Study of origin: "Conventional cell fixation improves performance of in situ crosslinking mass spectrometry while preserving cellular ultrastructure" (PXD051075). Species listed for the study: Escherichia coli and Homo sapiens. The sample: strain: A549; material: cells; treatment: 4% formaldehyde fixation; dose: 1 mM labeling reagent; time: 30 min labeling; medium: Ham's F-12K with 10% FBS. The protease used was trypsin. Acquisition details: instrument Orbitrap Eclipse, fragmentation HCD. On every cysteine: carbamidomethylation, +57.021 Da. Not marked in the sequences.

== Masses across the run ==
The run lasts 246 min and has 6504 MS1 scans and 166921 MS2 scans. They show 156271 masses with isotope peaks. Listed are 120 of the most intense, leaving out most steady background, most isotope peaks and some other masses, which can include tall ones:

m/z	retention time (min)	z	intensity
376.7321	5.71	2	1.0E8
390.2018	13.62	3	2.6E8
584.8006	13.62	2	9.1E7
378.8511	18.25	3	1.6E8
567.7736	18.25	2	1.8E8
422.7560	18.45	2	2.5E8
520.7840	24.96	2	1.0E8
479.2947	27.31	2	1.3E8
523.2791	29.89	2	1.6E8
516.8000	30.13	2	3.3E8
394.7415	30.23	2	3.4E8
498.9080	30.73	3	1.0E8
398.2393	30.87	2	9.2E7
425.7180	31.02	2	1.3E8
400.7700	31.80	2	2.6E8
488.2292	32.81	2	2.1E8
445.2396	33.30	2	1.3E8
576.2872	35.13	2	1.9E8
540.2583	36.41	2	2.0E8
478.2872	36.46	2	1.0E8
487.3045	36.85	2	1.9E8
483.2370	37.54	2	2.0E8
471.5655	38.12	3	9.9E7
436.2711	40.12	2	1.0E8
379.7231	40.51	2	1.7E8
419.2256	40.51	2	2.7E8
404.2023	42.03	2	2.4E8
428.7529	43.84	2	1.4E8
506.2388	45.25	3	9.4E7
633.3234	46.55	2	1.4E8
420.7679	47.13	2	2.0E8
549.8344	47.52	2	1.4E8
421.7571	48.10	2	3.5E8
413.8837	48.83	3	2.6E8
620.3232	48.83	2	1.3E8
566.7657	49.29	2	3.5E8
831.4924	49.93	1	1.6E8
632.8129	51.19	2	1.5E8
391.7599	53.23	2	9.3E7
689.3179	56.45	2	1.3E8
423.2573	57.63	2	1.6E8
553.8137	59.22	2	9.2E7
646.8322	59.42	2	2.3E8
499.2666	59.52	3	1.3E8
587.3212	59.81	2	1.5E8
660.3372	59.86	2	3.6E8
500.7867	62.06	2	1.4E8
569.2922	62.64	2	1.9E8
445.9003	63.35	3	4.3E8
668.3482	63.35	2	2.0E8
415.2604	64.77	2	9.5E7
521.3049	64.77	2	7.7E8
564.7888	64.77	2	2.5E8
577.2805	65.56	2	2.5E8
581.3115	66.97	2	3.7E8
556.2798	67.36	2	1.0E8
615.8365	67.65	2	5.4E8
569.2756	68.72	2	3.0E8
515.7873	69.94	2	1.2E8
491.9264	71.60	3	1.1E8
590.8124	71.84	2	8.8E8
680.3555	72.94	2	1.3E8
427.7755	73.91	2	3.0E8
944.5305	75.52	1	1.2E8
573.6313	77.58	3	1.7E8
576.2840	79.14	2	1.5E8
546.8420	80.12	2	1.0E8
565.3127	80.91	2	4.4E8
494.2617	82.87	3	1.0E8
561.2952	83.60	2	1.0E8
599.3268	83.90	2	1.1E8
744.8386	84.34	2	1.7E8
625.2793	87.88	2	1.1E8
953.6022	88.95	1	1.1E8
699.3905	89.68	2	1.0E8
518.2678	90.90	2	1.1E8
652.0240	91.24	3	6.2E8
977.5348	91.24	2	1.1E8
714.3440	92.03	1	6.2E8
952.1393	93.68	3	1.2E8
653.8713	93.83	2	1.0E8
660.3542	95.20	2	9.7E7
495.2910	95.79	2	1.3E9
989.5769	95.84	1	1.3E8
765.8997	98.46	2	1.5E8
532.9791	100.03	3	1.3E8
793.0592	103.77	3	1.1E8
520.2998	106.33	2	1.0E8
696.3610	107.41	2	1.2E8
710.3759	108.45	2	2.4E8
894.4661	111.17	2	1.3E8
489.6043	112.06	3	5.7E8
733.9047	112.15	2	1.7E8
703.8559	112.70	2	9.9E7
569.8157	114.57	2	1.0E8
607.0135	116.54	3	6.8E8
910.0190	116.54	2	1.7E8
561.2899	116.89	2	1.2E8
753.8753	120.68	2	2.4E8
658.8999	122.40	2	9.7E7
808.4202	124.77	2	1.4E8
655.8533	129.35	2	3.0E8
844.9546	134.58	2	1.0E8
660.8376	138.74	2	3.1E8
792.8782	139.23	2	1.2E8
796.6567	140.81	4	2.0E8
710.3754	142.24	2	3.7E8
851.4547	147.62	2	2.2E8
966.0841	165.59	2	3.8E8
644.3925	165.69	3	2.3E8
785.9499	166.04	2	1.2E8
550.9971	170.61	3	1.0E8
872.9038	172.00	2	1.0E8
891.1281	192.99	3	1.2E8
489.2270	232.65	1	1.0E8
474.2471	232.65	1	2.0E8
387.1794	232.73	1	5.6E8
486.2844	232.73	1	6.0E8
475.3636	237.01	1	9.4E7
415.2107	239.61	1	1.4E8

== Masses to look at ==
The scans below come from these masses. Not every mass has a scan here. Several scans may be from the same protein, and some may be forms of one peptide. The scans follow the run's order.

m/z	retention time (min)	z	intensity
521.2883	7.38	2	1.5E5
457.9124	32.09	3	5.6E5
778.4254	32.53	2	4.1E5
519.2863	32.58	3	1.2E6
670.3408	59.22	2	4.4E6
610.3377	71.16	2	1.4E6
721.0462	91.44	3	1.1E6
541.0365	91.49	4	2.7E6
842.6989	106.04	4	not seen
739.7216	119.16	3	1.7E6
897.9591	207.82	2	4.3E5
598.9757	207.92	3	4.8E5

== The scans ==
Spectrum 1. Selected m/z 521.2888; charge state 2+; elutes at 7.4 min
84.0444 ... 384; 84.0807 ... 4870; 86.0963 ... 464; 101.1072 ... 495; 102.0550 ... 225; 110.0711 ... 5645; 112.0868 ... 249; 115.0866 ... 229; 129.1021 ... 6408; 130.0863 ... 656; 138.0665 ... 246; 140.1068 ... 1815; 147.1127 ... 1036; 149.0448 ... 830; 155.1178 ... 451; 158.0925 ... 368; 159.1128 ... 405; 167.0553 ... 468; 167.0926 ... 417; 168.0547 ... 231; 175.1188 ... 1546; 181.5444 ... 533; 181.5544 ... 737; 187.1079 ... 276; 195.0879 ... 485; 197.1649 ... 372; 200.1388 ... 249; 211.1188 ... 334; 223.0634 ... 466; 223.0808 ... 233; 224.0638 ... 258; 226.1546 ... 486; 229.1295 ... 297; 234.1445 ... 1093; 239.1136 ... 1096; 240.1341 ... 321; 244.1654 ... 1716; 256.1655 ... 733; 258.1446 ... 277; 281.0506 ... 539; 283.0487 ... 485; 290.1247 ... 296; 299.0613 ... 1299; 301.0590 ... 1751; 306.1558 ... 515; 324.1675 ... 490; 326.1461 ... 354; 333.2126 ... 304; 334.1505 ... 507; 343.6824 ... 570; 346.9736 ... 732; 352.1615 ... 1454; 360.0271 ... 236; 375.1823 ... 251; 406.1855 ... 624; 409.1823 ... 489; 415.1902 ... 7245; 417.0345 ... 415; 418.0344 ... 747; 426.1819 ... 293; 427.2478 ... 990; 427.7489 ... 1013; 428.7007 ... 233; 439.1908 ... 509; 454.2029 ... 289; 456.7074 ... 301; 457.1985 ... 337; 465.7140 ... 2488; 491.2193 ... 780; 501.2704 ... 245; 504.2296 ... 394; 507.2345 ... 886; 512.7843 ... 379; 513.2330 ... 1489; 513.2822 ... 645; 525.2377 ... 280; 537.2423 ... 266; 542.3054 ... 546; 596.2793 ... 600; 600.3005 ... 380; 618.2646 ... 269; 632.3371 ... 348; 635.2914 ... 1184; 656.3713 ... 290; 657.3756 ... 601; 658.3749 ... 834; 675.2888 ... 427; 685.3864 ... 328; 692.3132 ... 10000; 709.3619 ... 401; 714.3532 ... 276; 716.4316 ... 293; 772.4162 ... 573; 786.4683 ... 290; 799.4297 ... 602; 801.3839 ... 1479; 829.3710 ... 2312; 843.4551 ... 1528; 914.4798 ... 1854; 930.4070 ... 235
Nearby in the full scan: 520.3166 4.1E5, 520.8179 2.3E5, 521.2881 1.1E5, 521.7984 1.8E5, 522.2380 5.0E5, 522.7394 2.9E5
Best match: STHQAAIVSK, 90%
From: Caldesmon (CALD1, Q05682)
Peak labels: 84.0444 Q-17 immonium, 84.0807 K-17 immonium, 86.0963 L/I immonium, 101.1072 K immonium, 110.0711 H immonium, 129.1021 y1-18, 130.0863 y1-17, 147.1127 y1, 234.1445 y2, 326.1461 b3, 333.2126 y3, 427.2478 y8^2, 427.7489 y8^2 isotope, 454.2029 b4, 507.2345 b5-18, 525.2377 b5, 596.2793 b6, 709.3619 b7, 716.4316 y7

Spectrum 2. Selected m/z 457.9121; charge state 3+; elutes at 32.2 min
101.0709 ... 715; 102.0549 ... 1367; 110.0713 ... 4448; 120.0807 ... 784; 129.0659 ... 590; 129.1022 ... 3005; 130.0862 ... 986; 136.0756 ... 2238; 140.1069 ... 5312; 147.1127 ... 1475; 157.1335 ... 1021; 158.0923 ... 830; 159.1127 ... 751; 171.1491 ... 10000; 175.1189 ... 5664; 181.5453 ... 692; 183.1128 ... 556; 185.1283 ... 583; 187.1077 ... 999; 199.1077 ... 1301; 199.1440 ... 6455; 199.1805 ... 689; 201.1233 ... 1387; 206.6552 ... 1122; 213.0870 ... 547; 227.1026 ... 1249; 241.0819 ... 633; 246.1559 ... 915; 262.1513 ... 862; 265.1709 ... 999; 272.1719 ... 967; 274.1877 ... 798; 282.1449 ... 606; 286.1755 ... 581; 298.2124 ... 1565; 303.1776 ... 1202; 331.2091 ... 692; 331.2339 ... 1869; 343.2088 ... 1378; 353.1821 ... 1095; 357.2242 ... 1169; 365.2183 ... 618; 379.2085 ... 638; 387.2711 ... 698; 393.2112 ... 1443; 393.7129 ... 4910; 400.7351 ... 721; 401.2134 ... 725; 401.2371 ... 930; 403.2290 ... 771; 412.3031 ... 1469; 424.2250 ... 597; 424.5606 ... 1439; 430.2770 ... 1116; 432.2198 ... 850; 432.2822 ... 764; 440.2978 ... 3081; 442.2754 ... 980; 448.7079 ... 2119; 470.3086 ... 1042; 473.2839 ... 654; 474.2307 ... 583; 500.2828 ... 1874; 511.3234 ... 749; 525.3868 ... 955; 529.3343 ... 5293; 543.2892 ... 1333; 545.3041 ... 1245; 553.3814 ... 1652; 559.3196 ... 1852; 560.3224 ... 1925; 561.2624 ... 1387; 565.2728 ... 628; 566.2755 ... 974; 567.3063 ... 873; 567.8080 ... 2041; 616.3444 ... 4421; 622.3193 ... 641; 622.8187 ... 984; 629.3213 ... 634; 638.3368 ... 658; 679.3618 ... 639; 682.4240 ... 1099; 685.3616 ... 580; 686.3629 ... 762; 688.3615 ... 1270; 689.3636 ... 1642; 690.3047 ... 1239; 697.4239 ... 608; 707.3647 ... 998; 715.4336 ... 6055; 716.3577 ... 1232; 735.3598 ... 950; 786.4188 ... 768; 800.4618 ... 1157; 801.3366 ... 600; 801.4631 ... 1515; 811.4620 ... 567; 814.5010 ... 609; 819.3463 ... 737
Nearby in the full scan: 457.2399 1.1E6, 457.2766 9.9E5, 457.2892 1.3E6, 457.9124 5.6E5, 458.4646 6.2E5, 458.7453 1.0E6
Best match: RK(prop)VLEEEEQR, 40%; else something unlisted, 60%
From: Caldesmon (CALD1, Q05682), if the peptide is right
Peak labels: 101.0709 Q immonium, 102.0549 E immonium, 158.0923 y1-17, 175.1189 y1, 303.1776 y2, 412.3031 a3, 432.2198 y3, 440.2978 b3, 525.3868 a4, 553.3814 b4, 561.2624 y4, 682.4240 b5, 686.3629 p^2, 690.3047 y5, 801.3366 y6-18, 811.4620 b6, 819.3463 y6

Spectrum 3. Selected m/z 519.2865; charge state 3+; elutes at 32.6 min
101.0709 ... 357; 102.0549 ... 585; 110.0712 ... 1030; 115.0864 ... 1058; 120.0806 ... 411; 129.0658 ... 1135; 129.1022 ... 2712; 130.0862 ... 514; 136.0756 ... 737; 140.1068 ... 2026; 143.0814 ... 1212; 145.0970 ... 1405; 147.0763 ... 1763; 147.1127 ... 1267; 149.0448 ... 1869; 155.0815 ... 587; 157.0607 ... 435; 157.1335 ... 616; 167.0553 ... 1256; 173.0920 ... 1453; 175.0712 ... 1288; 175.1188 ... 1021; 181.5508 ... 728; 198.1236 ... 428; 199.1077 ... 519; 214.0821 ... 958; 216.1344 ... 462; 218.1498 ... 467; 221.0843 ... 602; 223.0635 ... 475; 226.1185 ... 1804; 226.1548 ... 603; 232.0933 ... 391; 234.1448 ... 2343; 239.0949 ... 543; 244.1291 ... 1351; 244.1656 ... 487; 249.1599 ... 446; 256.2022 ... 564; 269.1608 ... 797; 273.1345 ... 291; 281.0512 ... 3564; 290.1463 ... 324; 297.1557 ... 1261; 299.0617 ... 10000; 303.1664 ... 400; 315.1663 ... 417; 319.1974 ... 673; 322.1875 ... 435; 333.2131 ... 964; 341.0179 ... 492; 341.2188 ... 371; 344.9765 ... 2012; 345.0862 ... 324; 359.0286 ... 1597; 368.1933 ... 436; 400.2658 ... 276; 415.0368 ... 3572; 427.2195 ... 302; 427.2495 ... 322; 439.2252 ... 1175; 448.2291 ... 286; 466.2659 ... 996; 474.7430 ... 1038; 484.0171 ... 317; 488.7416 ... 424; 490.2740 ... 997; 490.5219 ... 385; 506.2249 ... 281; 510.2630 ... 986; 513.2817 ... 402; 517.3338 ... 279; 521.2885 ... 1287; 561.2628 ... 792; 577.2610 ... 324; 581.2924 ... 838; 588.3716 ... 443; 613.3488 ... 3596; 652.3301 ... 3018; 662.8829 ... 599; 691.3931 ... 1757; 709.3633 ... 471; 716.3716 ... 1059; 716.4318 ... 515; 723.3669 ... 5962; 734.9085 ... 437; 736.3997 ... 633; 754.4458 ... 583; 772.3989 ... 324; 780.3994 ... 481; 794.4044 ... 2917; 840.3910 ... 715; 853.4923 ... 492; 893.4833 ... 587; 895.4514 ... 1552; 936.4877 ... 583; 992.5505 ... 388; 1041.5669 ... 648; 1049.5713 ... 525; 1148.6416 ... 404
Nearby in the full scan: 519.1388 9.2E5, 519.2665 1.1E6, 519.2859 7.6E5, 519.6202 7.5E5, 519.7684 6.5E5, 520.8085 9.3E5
Against scan 1, this peptide measures about 514.27 Da heavier. Shared peaks include that scan's y1, y2, y3, y7 and y8^2.
Best match: SSGVK(prop)STHQAAIVSK, 90%
From: Caldesmon (CALD1, Q05682)
Peak labels: 101.0709 Q immonium, 110.0712 H immonium, 129.1022 y1-18, 130.0862 y1-17, 147.0763 a2, 147.1127 y1, 157.0607 b2-18, 175.0712 b2, 214.0821 b3-18, 216.1344 y2-18, 226.1185 internal-SGV-18, 232.0933 b3, 234.1448 y2, 244.1291 internal-SGV, 333.2131 y3, 341.2188 internal-GVK(prop), 427.2495 y8^2, 490.2740 y14^3, 513.2817 p-18^3, 517.3338 y5, 521.2885 y10^2, 588.3716 y6, 613.3488 y11^2, 662.8829 y12^2, 691.3931 y13^2, 716.4318 y7, 734.9085 y14^2, 853.4923 y8, 1041.5669 y10

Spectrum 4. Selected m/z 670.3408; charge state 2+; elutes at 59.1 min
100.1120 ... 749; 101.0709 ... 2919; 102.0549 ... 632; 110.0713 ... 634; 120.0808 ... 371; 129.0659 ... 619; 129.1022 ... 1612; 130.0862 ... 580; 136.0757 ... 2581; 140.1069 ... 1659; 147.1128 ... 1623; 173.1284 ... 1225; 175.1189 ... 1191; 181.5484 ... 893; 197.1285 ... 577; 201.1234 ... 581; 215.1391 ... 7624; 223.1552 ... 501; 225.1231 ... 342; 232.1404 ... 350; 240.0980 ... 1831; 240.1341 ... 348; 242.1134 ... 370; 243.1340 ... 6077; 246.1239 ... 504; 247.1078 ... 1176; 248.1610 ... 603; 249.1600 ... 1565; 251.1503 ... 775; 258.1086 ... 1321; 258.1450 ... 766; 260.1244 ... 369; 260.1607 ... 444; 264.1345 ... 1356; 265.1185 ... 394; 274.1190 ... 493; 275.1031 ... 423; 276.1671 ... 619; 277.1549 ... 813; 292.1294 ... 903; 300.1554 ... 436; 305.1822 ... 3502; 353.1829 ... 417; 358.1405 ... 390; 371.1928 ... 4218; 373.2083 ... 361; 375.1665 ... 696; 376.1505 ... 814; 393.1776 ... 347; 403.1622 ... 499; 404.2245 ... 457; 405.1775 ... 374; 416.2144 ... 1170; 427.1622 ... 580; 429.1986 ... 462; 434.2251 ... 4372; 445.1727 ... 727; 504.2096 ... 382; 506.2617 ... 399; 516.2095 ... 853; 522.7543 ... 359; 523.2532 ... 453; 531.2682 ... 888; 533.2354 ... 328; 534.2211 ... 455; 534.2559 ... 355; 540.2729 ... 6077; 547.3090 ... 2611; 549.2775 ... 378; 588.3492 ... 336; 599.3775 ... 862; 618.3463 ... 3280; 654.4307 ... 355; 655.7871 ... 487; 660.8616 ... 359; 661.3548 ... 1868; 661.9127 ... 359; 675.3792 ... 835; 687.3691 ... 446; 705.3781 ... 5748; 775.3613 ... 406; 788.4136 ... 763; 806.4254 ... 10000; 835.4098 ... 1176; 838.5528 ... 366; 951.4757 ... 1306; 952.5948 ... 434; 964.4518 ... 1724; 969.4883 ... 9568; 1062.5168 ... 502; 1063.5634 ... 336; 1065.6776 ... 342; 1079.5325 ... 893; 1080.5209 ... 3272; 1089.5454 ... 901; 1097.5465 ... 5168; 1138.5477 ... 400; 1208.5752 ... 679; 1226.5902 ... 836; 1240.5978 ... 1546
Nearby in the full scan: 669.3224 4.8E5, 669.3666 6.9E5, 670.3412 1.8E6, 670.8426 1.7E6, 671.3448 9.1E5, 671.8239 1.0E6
Best match: LEQYTSAIEGTK, 99%
From: Caldesmon (CALD1, Q05682)
Peak labels: 101.0709 Q immonium, 102.0549 E immonium, 129.1022 y1-18, 130.0862 y1-17, 136.0757 Y immonium, 147.1128 y1, 215.1391 a2, 225.1231 b2-18, 240.0980 internal-EQ-18, 242.1134 internal-TSA-18, 243.1340 b2, 247.1078 internal-YT-18, 248.1610 y2, 258.1086 internal-EQ, 260.1244 internal-TSA, 264.1345 internal-QY-28, 265.1185 internal-YT, 292.1294 internal-QY, 300.1554 internal-IEG, 305.1822 y3, 353.1829 b3-18, 371.1928 b3, 373.2083 internal-TSAI, 375.1665 internal-QYT-18, 393.1776 internal-QYT, 416.2144 y4-18, 434.2251 y4, 506.2617 a4, 534.2559 b4, 540.2729 y10-18^2, 547.3090 y5, 549.2775 y10^2, 618.3463 y6, 687.3691 y7-18, 705.3781 y7, 775.3613 b7-18, 788.4136 y8-18, 806.4254 y8, 951.4757 y9-18, 969.4883 y9, 1079.5325 y10-18, 1080.5209 y10-17, 1097.5465 y10, 1208.5752 y11-18, 1226.5902 y11

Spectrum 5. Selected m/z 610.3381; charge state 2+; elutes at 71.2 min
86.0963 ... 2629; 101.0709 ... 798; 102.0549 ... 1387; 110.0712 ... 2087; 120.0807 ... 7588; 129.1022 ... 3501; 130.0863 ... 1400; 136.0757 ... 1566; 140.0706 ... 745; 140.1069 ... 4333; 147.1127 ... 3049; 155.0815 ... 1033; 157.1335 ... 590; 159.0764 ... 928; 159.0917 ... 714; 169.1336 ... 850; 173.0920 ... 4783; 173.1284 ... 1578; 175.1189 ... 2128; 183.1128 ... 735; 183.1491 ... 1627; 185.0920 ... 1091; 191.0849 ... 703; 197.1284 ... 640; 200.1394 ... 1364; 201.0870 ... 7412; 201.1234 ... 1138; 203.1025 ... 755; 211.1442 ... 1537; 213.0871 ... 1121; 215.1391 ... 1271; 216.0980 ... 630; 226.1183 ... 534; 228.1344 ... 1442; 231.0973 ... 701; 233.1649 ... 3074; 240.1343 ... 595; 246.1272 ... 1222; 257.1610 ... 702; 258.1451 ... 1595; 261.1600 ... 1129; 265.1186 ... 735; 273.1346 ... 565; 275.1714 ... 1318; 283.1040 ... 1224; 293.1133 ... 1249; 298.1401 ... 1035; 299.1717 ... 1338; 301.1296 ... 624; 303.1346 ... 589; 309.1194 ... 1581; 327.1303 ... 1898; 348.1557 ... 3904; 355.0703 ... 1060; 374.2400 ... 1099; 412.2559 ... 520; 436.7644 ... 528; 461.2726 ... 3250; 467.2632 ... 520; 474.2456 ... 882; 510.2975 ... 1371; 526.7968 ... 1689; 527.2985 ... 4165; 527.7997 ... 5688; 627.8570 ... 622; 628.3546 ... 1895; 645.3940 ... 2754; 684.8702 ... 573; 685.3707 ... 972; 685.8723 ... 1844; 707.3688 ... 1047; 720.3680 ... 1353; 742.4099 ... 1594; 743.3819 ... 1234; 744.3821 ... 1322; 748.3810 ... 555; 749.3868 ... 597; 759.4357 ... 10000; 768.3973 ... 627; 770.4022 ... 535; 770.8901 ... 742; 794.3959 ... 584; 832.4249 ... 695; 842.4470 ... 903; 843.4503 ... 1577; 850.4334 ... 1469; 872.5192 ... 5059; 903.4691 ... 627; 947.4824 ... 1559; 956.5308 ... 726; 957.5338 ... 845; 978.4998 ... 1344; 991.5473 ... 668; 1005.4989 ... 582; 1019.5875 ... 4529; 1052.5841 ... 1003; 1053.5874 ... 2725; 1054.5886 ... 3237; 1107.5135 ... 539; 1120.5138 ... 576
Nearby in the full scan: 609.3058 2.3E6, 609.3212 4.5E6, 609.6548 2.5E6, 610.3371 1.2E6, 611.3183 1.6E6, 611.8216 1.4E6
Best match: AEFLNK(prop)SVQK, 90%
From: Caldesmon (CALD1, Q05682)
Peak labels: 86.0963 L/I immonium, 101.0709 Q immonium, 102.0549 E immonium, 120.0807 F immonium, 129.1022 y1-18, 130.0863 y1-17, 147.1127 y1, 173.0920 a2, 201.0870 b2, 257.1610 y2-18, 258.1451 y2-17, 275.1714 y2, 348.1557 b3, 374.2400 y3, 412.2559 internal-LNK(prop), 436.7644 y7^2, 461.2726 y4, 510.2975 y8^2, 645.3940 y5, 742.4099 y6-17, 759.4357 y6, 872.5192 y7, 1019.5875 y8

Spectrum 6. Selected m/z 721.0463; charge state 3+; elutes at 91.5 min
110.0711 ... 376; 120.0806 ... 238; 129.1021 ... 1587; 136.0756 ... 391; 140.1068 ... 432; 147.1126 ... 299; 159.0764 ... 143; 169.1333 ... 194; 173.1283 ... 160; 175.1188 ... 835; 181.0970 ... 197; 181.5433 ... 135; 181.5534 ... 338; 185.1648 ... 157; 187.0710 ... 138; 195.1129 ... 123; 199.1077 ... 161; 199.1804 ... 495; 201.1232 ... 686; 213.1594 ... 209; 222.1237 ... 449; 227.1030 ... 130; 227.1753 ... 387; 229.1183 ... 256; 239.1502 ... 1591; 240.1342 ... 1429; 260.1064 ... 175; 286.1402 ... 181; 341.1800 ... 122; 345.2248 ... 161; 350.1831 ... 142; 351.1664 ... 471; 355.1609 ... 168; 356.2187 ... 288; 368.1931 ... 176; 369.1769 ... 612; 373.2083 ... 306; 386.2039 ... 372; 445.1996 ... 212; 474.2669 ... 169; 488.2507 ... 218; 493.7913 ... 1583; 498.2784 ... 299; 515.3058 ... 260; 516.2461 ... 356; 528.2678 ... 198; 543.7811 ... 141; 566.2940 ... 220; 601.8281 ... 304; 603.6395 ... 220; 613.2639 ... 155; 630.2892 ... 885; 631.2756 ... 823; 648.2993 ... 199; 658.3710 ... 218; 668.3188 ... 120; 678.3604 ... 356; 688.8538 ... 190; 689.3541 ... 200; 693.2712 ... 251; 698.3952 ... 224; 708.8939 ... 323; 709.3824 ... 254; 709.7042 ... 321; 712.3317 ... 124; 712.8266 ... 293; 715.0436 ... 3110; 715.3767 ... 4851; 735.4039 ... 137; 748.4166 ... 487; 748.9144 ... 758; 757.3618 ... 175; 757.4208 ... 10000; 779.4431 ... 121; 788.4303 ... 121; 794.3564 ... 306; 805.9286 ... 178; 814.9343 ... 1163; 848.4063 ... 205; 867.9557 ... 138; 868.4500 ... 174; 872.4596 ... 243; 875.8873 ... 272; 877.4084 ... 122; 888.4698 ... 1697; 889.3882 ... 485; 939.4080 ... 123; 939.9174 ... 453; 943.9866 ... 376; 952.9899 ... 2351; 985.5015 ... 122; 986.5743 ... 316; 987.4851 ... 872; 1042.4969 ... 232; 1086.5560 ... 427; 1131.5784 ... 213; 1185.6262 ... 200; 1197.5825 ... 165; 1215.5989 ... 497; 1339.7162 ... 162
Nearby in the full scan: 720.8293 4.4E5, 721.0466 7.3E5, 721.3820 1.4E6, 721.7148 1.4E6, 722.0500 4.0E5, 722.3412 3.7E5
Best match: QKEFDPTITDASLSLPSRR, 99%
From: Caldesmon (CALD1, Q05682)
Peak labels: 120.0806 b2-18^2, 159.0764 internal-AS, 173.1283 internal-SL-28, 175.1188 y1, 181.0970 internal-PT-18, 187.0710 internal-DA, 199.1077 internal-PT, 201.1232 internal-SL, 239.1502 b2-18, 240.1342 b2-17, 368.1931 b3-18, 369.1769 b3-17, 386.2039 b3, 493.7913 y9^2, 498.2784 y4-17, 515.3058 y4, 516.2461 b4-17, 528.2678 internal-PTITD, 601.8281 y11^2, 630.2892 b5-18, 631.2756 b5-17, 648.2993 b5, 658.3710 y12^2, 678.3604 y18^3, 698.3952 y6-17, 708.8939 y13^2, 715.0436 p-18^3, 715.3767 p-17^3, 748.4166 y14-18^2, 748.9144 y14-17^2, 757.4208 y14^2, 805.9286 y15-18^2, 814.9343 y15^2, 888.4698 y16^2, 943.9866 y17-18^2, 952.9899 y17^2, 985.5015 b18-17^2, 986.5743 y9, 1185.6262 y11-17
Another precursor seems to contribute: VGPYHNPQETYHYYQLPVCCPEK (4+, m/z 720.58): 147.1126 y1, 373.2083 y3, 668.3188 b6, 693.2712 y5, 889.3882 y7

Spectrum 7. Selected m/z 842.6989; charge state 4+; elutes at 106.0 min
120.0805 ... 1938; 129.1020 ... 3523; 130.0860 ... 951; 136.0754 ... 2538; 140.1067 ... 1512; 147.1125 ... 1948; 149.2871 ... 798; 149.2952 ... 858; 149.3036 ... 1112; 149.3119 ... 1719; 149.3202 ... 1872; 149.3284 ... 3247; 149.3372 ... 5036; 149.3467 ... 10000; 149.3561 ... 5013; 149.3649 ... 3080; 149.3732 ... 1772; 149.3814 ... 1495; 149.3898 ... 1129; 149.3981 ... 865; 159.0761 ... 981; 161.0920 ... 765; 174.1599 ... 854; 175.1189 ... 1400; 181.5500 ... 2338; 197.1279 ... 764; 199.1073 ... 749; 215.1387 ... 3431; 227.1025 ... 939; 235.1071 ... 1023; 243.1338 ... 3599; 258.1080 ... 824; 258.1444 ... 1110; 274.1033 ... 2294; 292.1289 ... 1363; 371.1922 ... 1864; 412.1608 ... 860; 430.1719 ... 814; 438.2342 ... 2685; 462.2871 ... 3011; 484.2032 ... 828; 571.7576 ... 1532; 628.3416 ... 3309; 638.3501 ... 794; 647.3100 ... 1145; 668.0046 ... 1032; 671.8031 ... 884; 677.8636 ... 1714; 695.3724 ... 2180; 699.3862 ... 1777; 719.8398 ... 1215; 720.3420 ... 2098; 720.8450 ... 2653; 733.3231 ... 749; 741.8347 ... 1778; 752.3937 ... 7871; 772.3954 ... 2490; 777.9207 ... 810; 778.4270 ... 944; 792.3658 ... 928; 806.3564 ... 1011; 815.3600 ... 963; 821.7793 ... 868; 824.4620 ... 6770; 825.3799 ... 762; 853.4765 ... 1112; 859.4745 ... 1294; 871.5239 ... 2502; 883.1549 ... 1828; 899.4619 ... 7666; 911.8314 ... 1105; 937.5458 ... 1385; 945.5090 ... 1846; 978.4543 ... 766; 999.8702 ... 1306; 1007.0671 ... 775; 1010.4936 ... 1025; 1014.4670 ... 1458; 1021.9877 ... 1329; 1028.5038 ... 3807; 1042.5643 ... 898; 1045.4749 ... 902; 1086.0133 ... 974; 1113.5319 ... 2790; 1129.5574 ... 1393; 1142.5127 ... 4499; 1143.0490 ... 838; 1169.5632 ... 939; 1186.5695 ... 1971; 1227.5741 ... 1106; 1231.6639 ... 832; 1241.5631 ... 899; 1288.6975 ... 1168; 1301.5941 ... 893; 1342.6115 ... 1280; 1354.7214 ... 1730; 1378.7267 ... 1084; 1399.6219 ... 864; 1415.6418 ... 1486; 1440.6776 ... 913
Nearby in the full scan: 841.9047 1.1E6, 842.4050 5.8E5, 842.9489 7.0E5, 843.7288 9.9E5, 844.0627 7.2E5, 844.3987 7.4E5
Best match: LEQYTSAIEGTKSAKPTK(prop)PAASDLPVPAEGVR, 15%; else LEQYTSAIEGTK(prop)SAKPTKPAASDLPVPAEGVR, 10%; else LEQYTSAIEGTKSAK(prop)PTKPAASDLPVPAEGVR, 5%; else something unlisted, 70%
Positional isomers that this scan does not fully resolve.
From: Caldesmon (CALD1, Q05682), if the peptide is right
Peak labels (best match): 136.0754 Y immonium, 175.1189 y1, 215.1387 a2, 243.1338 b2, 371.1922 b3, 628.3416 y6, 778.4270 y23^3, 824.4620 y8, 911.8314 y27^3, 937.5458 y9, 945.5090 y28^3, 999.8702 y29^3, 1231.6639 y24^2, 1378.7267 y14

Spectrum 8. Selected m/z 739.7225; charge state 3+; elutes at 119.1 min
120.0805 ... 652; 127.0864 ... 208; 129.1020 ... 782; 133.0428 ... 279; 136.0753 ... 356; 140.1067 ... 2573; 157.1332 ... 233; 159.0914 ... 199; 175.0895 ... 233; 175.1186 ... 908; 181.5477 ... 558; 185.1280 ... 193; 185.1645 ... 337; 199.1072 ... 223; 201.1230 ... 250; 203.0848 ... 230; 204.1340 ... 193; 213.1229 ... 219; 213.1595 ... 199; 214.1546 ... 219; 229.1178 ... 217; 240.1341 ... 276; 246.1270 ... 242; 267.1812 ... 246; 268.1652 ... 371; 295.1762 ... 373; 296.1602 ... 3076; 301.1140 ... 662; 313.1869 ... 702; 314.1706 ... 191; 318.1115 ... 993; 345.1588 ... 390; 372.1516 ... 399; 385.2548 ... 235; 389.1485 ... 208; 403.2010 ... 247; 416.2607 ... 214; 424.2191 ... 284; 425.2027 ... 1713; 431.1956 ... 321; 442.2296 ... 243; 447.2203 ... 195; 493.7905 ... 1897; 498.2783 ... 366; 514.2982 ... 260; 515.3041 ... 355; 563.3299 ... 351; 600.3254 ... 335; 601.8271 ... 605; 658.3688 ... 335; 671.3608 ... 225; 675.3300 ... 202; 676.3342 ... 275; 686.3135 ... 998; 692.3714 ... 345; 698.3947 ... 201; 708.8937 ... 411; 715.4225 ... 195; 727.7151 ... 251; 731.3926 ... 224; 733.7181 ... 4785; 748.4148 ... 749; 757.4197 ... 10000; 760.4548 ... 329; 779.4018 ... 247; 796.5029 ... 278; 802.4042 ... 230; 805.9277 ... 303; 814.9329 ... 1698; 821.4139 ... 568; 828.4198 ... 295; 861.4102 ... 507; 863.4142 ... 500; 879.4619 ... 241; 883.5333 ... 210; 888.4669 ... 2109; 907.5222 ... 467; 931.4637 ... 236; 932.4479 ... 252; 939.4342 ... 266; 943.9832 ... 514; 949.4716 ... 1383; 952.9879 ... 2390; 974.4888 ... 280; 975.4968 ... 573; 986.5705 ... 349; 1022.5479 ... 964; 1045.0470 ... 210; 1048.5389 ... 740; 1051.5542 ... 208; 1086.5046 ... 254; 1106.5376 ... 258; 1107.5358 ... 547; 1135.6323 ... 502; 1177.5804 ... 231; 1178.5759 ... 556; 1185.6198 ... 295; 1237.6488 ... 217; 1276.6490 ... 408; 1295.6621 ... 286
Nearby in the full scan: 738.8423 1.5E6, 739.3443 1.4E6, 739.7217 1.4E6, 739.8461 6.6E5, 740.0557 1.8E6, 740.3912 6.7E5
Against scan 6, the neutral mass is about 56.03 Da heavier. Shared peaks include that scan's y9^2, y11^2, y12^2, y13^2, y14^2, y15^2, y16^2 and y17^2. Shifted by that mass: scan 6's b3 to 442.2296.
Best match: QK(prop)EFDPTITDASLSLPSRR, 90%
From: Caldesmon (CALD1, Q05682)
Peak labels: 120.0805 F immonium, 175.1186 y1, 199.1072 internal-PT, 201.1230 internal-SL, 295.1762 b2-18, 296.1602 b2-17, 313.1869 b2, 314.1706 internal-K(prop)E, 424.2191 b3-18, 425.2027 b3-17, 442.2296 b3, 493.7905 y9^2, 498.2783 y4-17, 515.3041 y4, 601.8271 y11^2, 658.3688 y12^2, 686.3135 b5-18, 698.3947 y6-17, 708.8937 y13^2, 715.4225 y6, 733.7181 p-18^3, 748.4148 y14-18^2, 757.4197 y14^2, 805.9277 y15-18^2, 814.9329 y15^2, 879.4619 y16-18^2, 888.4669 y16^2, 952.9879 y17^2, 986.5705 y9, 1045.0470 y18^2, 1185.6198 y11-17

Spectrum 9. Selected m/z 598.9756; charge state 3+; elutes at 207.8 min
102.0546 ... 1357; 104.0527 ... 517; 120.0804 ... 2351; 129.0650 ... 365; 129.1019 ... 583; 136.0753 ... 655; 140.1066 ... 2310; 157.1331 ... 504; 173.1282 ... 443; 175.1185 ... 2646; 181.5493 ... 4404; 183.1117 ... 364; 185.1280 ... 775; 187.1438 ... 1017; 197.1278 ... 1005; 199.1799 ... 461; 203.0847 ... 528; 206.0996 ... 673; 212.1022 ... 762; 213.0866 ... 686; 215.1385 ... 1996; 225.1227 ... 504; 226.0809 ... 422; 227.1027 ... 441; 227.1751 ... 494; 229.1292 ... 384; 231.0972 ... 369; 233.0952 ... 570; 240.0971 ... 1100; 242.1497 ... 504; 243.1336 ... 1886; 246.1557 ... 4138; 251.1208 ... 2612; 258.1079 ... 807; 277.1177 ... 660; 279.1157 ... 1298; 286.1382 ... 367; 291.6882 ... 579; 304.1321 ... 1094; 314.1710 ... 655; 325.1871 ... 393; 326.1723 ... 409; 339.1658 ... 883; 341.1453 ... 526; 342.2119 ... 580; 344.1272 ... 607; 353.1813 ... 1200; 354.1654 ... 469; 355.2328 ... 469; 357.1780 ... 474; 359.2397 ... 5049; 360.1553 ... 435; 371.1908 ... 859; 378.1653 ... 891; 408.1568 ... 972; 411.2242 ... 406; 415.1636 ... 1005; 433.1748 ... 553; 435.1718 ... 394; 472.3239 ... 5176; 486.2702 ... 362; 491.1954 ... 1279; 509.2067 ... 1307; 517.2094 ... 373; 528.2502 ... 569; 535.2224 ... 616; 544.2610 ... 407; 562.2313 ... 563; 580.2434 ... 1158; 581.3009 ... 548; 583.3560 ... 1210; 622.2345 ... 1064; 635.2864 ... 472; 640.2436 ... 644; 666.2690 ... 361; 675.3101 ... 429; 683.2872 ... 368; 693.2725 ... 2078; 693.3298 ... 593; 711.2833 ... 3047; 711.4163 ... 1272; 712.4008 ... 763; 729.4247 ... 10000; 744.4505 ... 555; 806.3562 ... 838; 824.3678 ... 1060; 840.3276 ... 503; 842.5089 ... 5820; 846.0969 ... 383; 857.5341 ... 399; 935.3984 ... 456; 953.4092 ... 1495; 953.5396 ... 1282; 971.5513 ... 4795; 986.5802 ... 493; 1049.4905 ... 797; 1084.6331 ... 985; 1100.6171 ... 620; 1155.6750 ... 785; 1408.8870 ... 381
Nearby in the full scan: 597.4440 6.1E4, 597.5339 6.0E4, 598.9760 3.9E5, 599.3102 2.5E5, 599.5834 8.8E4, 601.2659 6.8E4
Best match: MFETMAIEIEQLLAR, 99%
From: Golgi SNAP receptor complex member 1 (GOSR1, O95249)
Peak labels: 102.0546 E immonium, 104.0527 M immonium, 120.0804 F immonium, 157.1331 internal-AI-28, 175.1185 y1, 185.1280 internal-AI, 199.1799 internal-LL-28, 203.0847 internal-MA, 213.0866 internal-ET-18, 215.1385 internal-IE-28, 225.1227 internal-IE-18, 227.1751 internal-LL, 229.1292 y2-17, 231.0972 internal-ET, 233.0952 internal-TM, 240.0971 internal-EQ-18, 242.1497 internal-QL, 243.1336 internal-IE, 246.1557 y2, 251.1208 a2, 258.1079 internal-EQ, 277.1177 internal-FE, 279.1157 b2, 304.1321 internal-TMA, 314.1710 internal-AIE, 342.2119 y3-17, 353.1813 internal-IEQ-18, 355.2328 internal-QLL, 359.2397 y3, 360.1553 internal-FET-18, 371.1908 internal-IEQ, 378.1653 internal-FET, 408.1568 b3, 433.1748 internal-ETMA, 472.3239 y4, 491.1954 b4-18, 509.2067 b4, 583.3560 y5-17, 622.2345 b5-18, 640.2436 b5, 683.2872 a6, 693.2725 b6-18, 711.2833 b6, 711.4163 y6-18, 712.4008 y6-17, 729.4247 y6, 806.3562 b7-18, 824.3678 b7, 842.5089 y7, 935.3984 b8-18, 953.4092 b8, 953.5396 y8-18, 971.5513 y8, 1084.6331 y9, 1155.6750 y10

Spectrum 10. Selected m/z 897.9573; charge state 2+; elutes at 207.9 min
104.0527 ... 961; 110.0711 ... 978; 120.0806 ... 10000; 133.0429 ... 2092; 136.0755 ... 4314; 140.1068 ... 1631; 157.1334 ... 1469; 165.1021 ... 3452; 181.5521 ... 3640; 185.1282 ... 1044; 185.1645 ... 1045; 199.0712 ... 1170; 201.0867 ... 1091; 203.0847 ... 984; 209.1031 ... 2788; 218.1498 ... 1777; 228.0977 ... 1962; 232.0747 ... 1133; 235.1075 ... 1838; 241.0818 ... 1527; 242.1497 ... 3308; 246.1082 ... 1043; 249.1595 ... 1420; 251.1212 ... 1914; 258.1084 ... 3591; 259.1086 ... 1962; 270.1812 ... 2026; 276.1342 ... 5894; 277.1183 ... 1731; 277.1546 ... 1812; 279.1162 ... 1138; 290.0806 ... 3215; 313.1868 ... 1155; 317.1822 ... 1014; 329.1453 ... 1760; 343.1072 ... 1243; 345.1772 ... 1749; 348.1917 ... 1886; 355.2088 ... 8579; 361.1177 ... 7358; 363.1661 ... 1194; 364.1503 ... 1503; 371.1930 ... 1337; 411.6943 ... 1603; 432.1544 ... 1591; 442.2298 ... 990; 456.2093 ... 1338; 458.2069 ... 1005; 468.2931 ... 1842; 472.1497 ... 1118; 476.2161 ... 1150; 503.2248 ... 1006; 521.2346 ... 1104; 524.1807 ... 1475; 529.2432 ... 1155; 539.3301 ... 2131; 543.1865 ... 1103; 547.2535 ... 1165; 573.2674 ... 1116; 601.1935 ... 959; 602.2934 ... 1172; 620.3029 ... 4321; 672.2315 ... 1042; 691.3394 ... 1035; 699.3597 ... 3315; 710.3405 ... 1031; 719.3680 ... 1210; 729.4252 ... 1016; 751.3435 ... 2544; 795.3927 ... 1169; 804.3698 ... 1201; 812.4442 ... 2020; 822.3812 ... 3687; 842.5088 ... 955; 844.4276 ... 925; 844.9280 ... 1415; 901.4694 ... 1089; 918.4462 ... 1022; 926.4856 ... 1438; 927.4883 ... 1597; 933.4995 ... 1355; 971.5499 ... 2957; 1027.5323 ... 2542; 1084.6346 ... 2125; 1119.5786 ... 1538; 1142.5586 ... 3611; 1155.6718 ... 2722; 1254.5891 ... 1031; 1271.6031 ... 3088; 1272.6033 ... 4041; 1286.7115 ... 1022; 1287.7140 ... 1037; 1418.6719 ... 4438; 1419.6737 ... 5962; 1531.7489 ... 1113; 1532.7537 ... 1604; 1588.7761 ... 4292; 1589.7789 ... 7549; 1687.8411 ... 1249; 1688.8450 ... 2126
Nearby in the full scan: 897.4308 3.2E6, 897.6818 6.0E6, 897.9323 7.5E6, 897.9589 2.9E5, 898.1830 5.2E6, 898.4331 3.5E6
Same neutral mass as scan 9, at another charge and at about the same time. Shared peaks include that scan's b2, y6, y7, y8, y9 and y10.
Best match: MFETMAIEIEQLLAR, 99%
From: Golgi SNAP receptor complex member 1 (GOSR1, O95249)
Peak labels: 104.0527 M immonium, 120.0806 F immonium, 251.1212 a2, 279.1162 b2, 729.4252 y6, 842.5088 y7, 971.5499 y8, 1084.6346 y9, 1155.6718 y10, 1286.7115 y11, 1287.7140 y11 isotope, 1418.6719 b12-18, 1419.6737 b12-18 isotope, 1531.7489 b13-18, 1532.7537 b13-18 isotope
Another precursor seems to contribute: FQSSAVMALQEACEAYLVGLFEDTNLCAIHAK (4+, m/z 897.43): 218.1498 y2, 276.1342 b2, 355.2088 y3, 363.1661 b3, 468.2931 y4, 521.2346 b5, 539.3301 y5, 620.3029 b6, 699.3597 y6, 751.3435 b7, 812.4442 y7, 822.3812 b8, 926.4856 y8, 1027.5323 y9, 1142.5586 y10, 1271.6031 y11, 1588.7761 y14, 1687.8411 y15

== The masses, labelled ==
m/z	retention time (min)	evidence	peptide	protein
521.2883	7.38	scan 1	STHQAAIVSK	CALD1
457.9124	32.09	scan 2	RK(prop)VLEEEEQR (only a guess)	CALD1, if the peptide is right
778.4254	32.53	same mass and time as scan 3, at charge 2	SSGVK(prop)STHQAAIVSK	CALD1
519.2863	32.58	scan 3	SSGVK(prop)STHQAAIVSK	CALD1
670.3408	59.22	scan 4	LEQYTSAIEGTK	CALD1
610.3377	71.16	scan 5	AEFLNK(prop)SVQK	CALD1
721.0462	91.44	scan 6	QKEFDPTITDASLSLPSRR	CALD1
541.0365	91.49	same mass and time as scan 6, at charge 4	QKEFDPTITDASLSLPSRR	CALD1
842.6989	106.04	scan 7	LEQYTSAIEGTKSAKPTK(prop)PAASDLPVPAEGVR (only a guess)	CALD1, if the peptide is right
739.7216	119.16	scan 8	QK(prop)EFDPTITDASLSLPSRR	CALD1
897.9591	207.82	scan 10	MFETMAIEIEQLLAR	GOSR1
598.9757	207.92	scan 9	MFETMAIEIEQLLAR	GOSR1

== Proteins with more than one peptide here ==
- Scans 1, 3, 4, 5, 6 and 8: 5 peptides of Caldesmon (CALD1, Q05682). These scans cover residues 118-136, 650-674 and 679-690 of its 793 residues. Scans 2 and 7 may belong here too.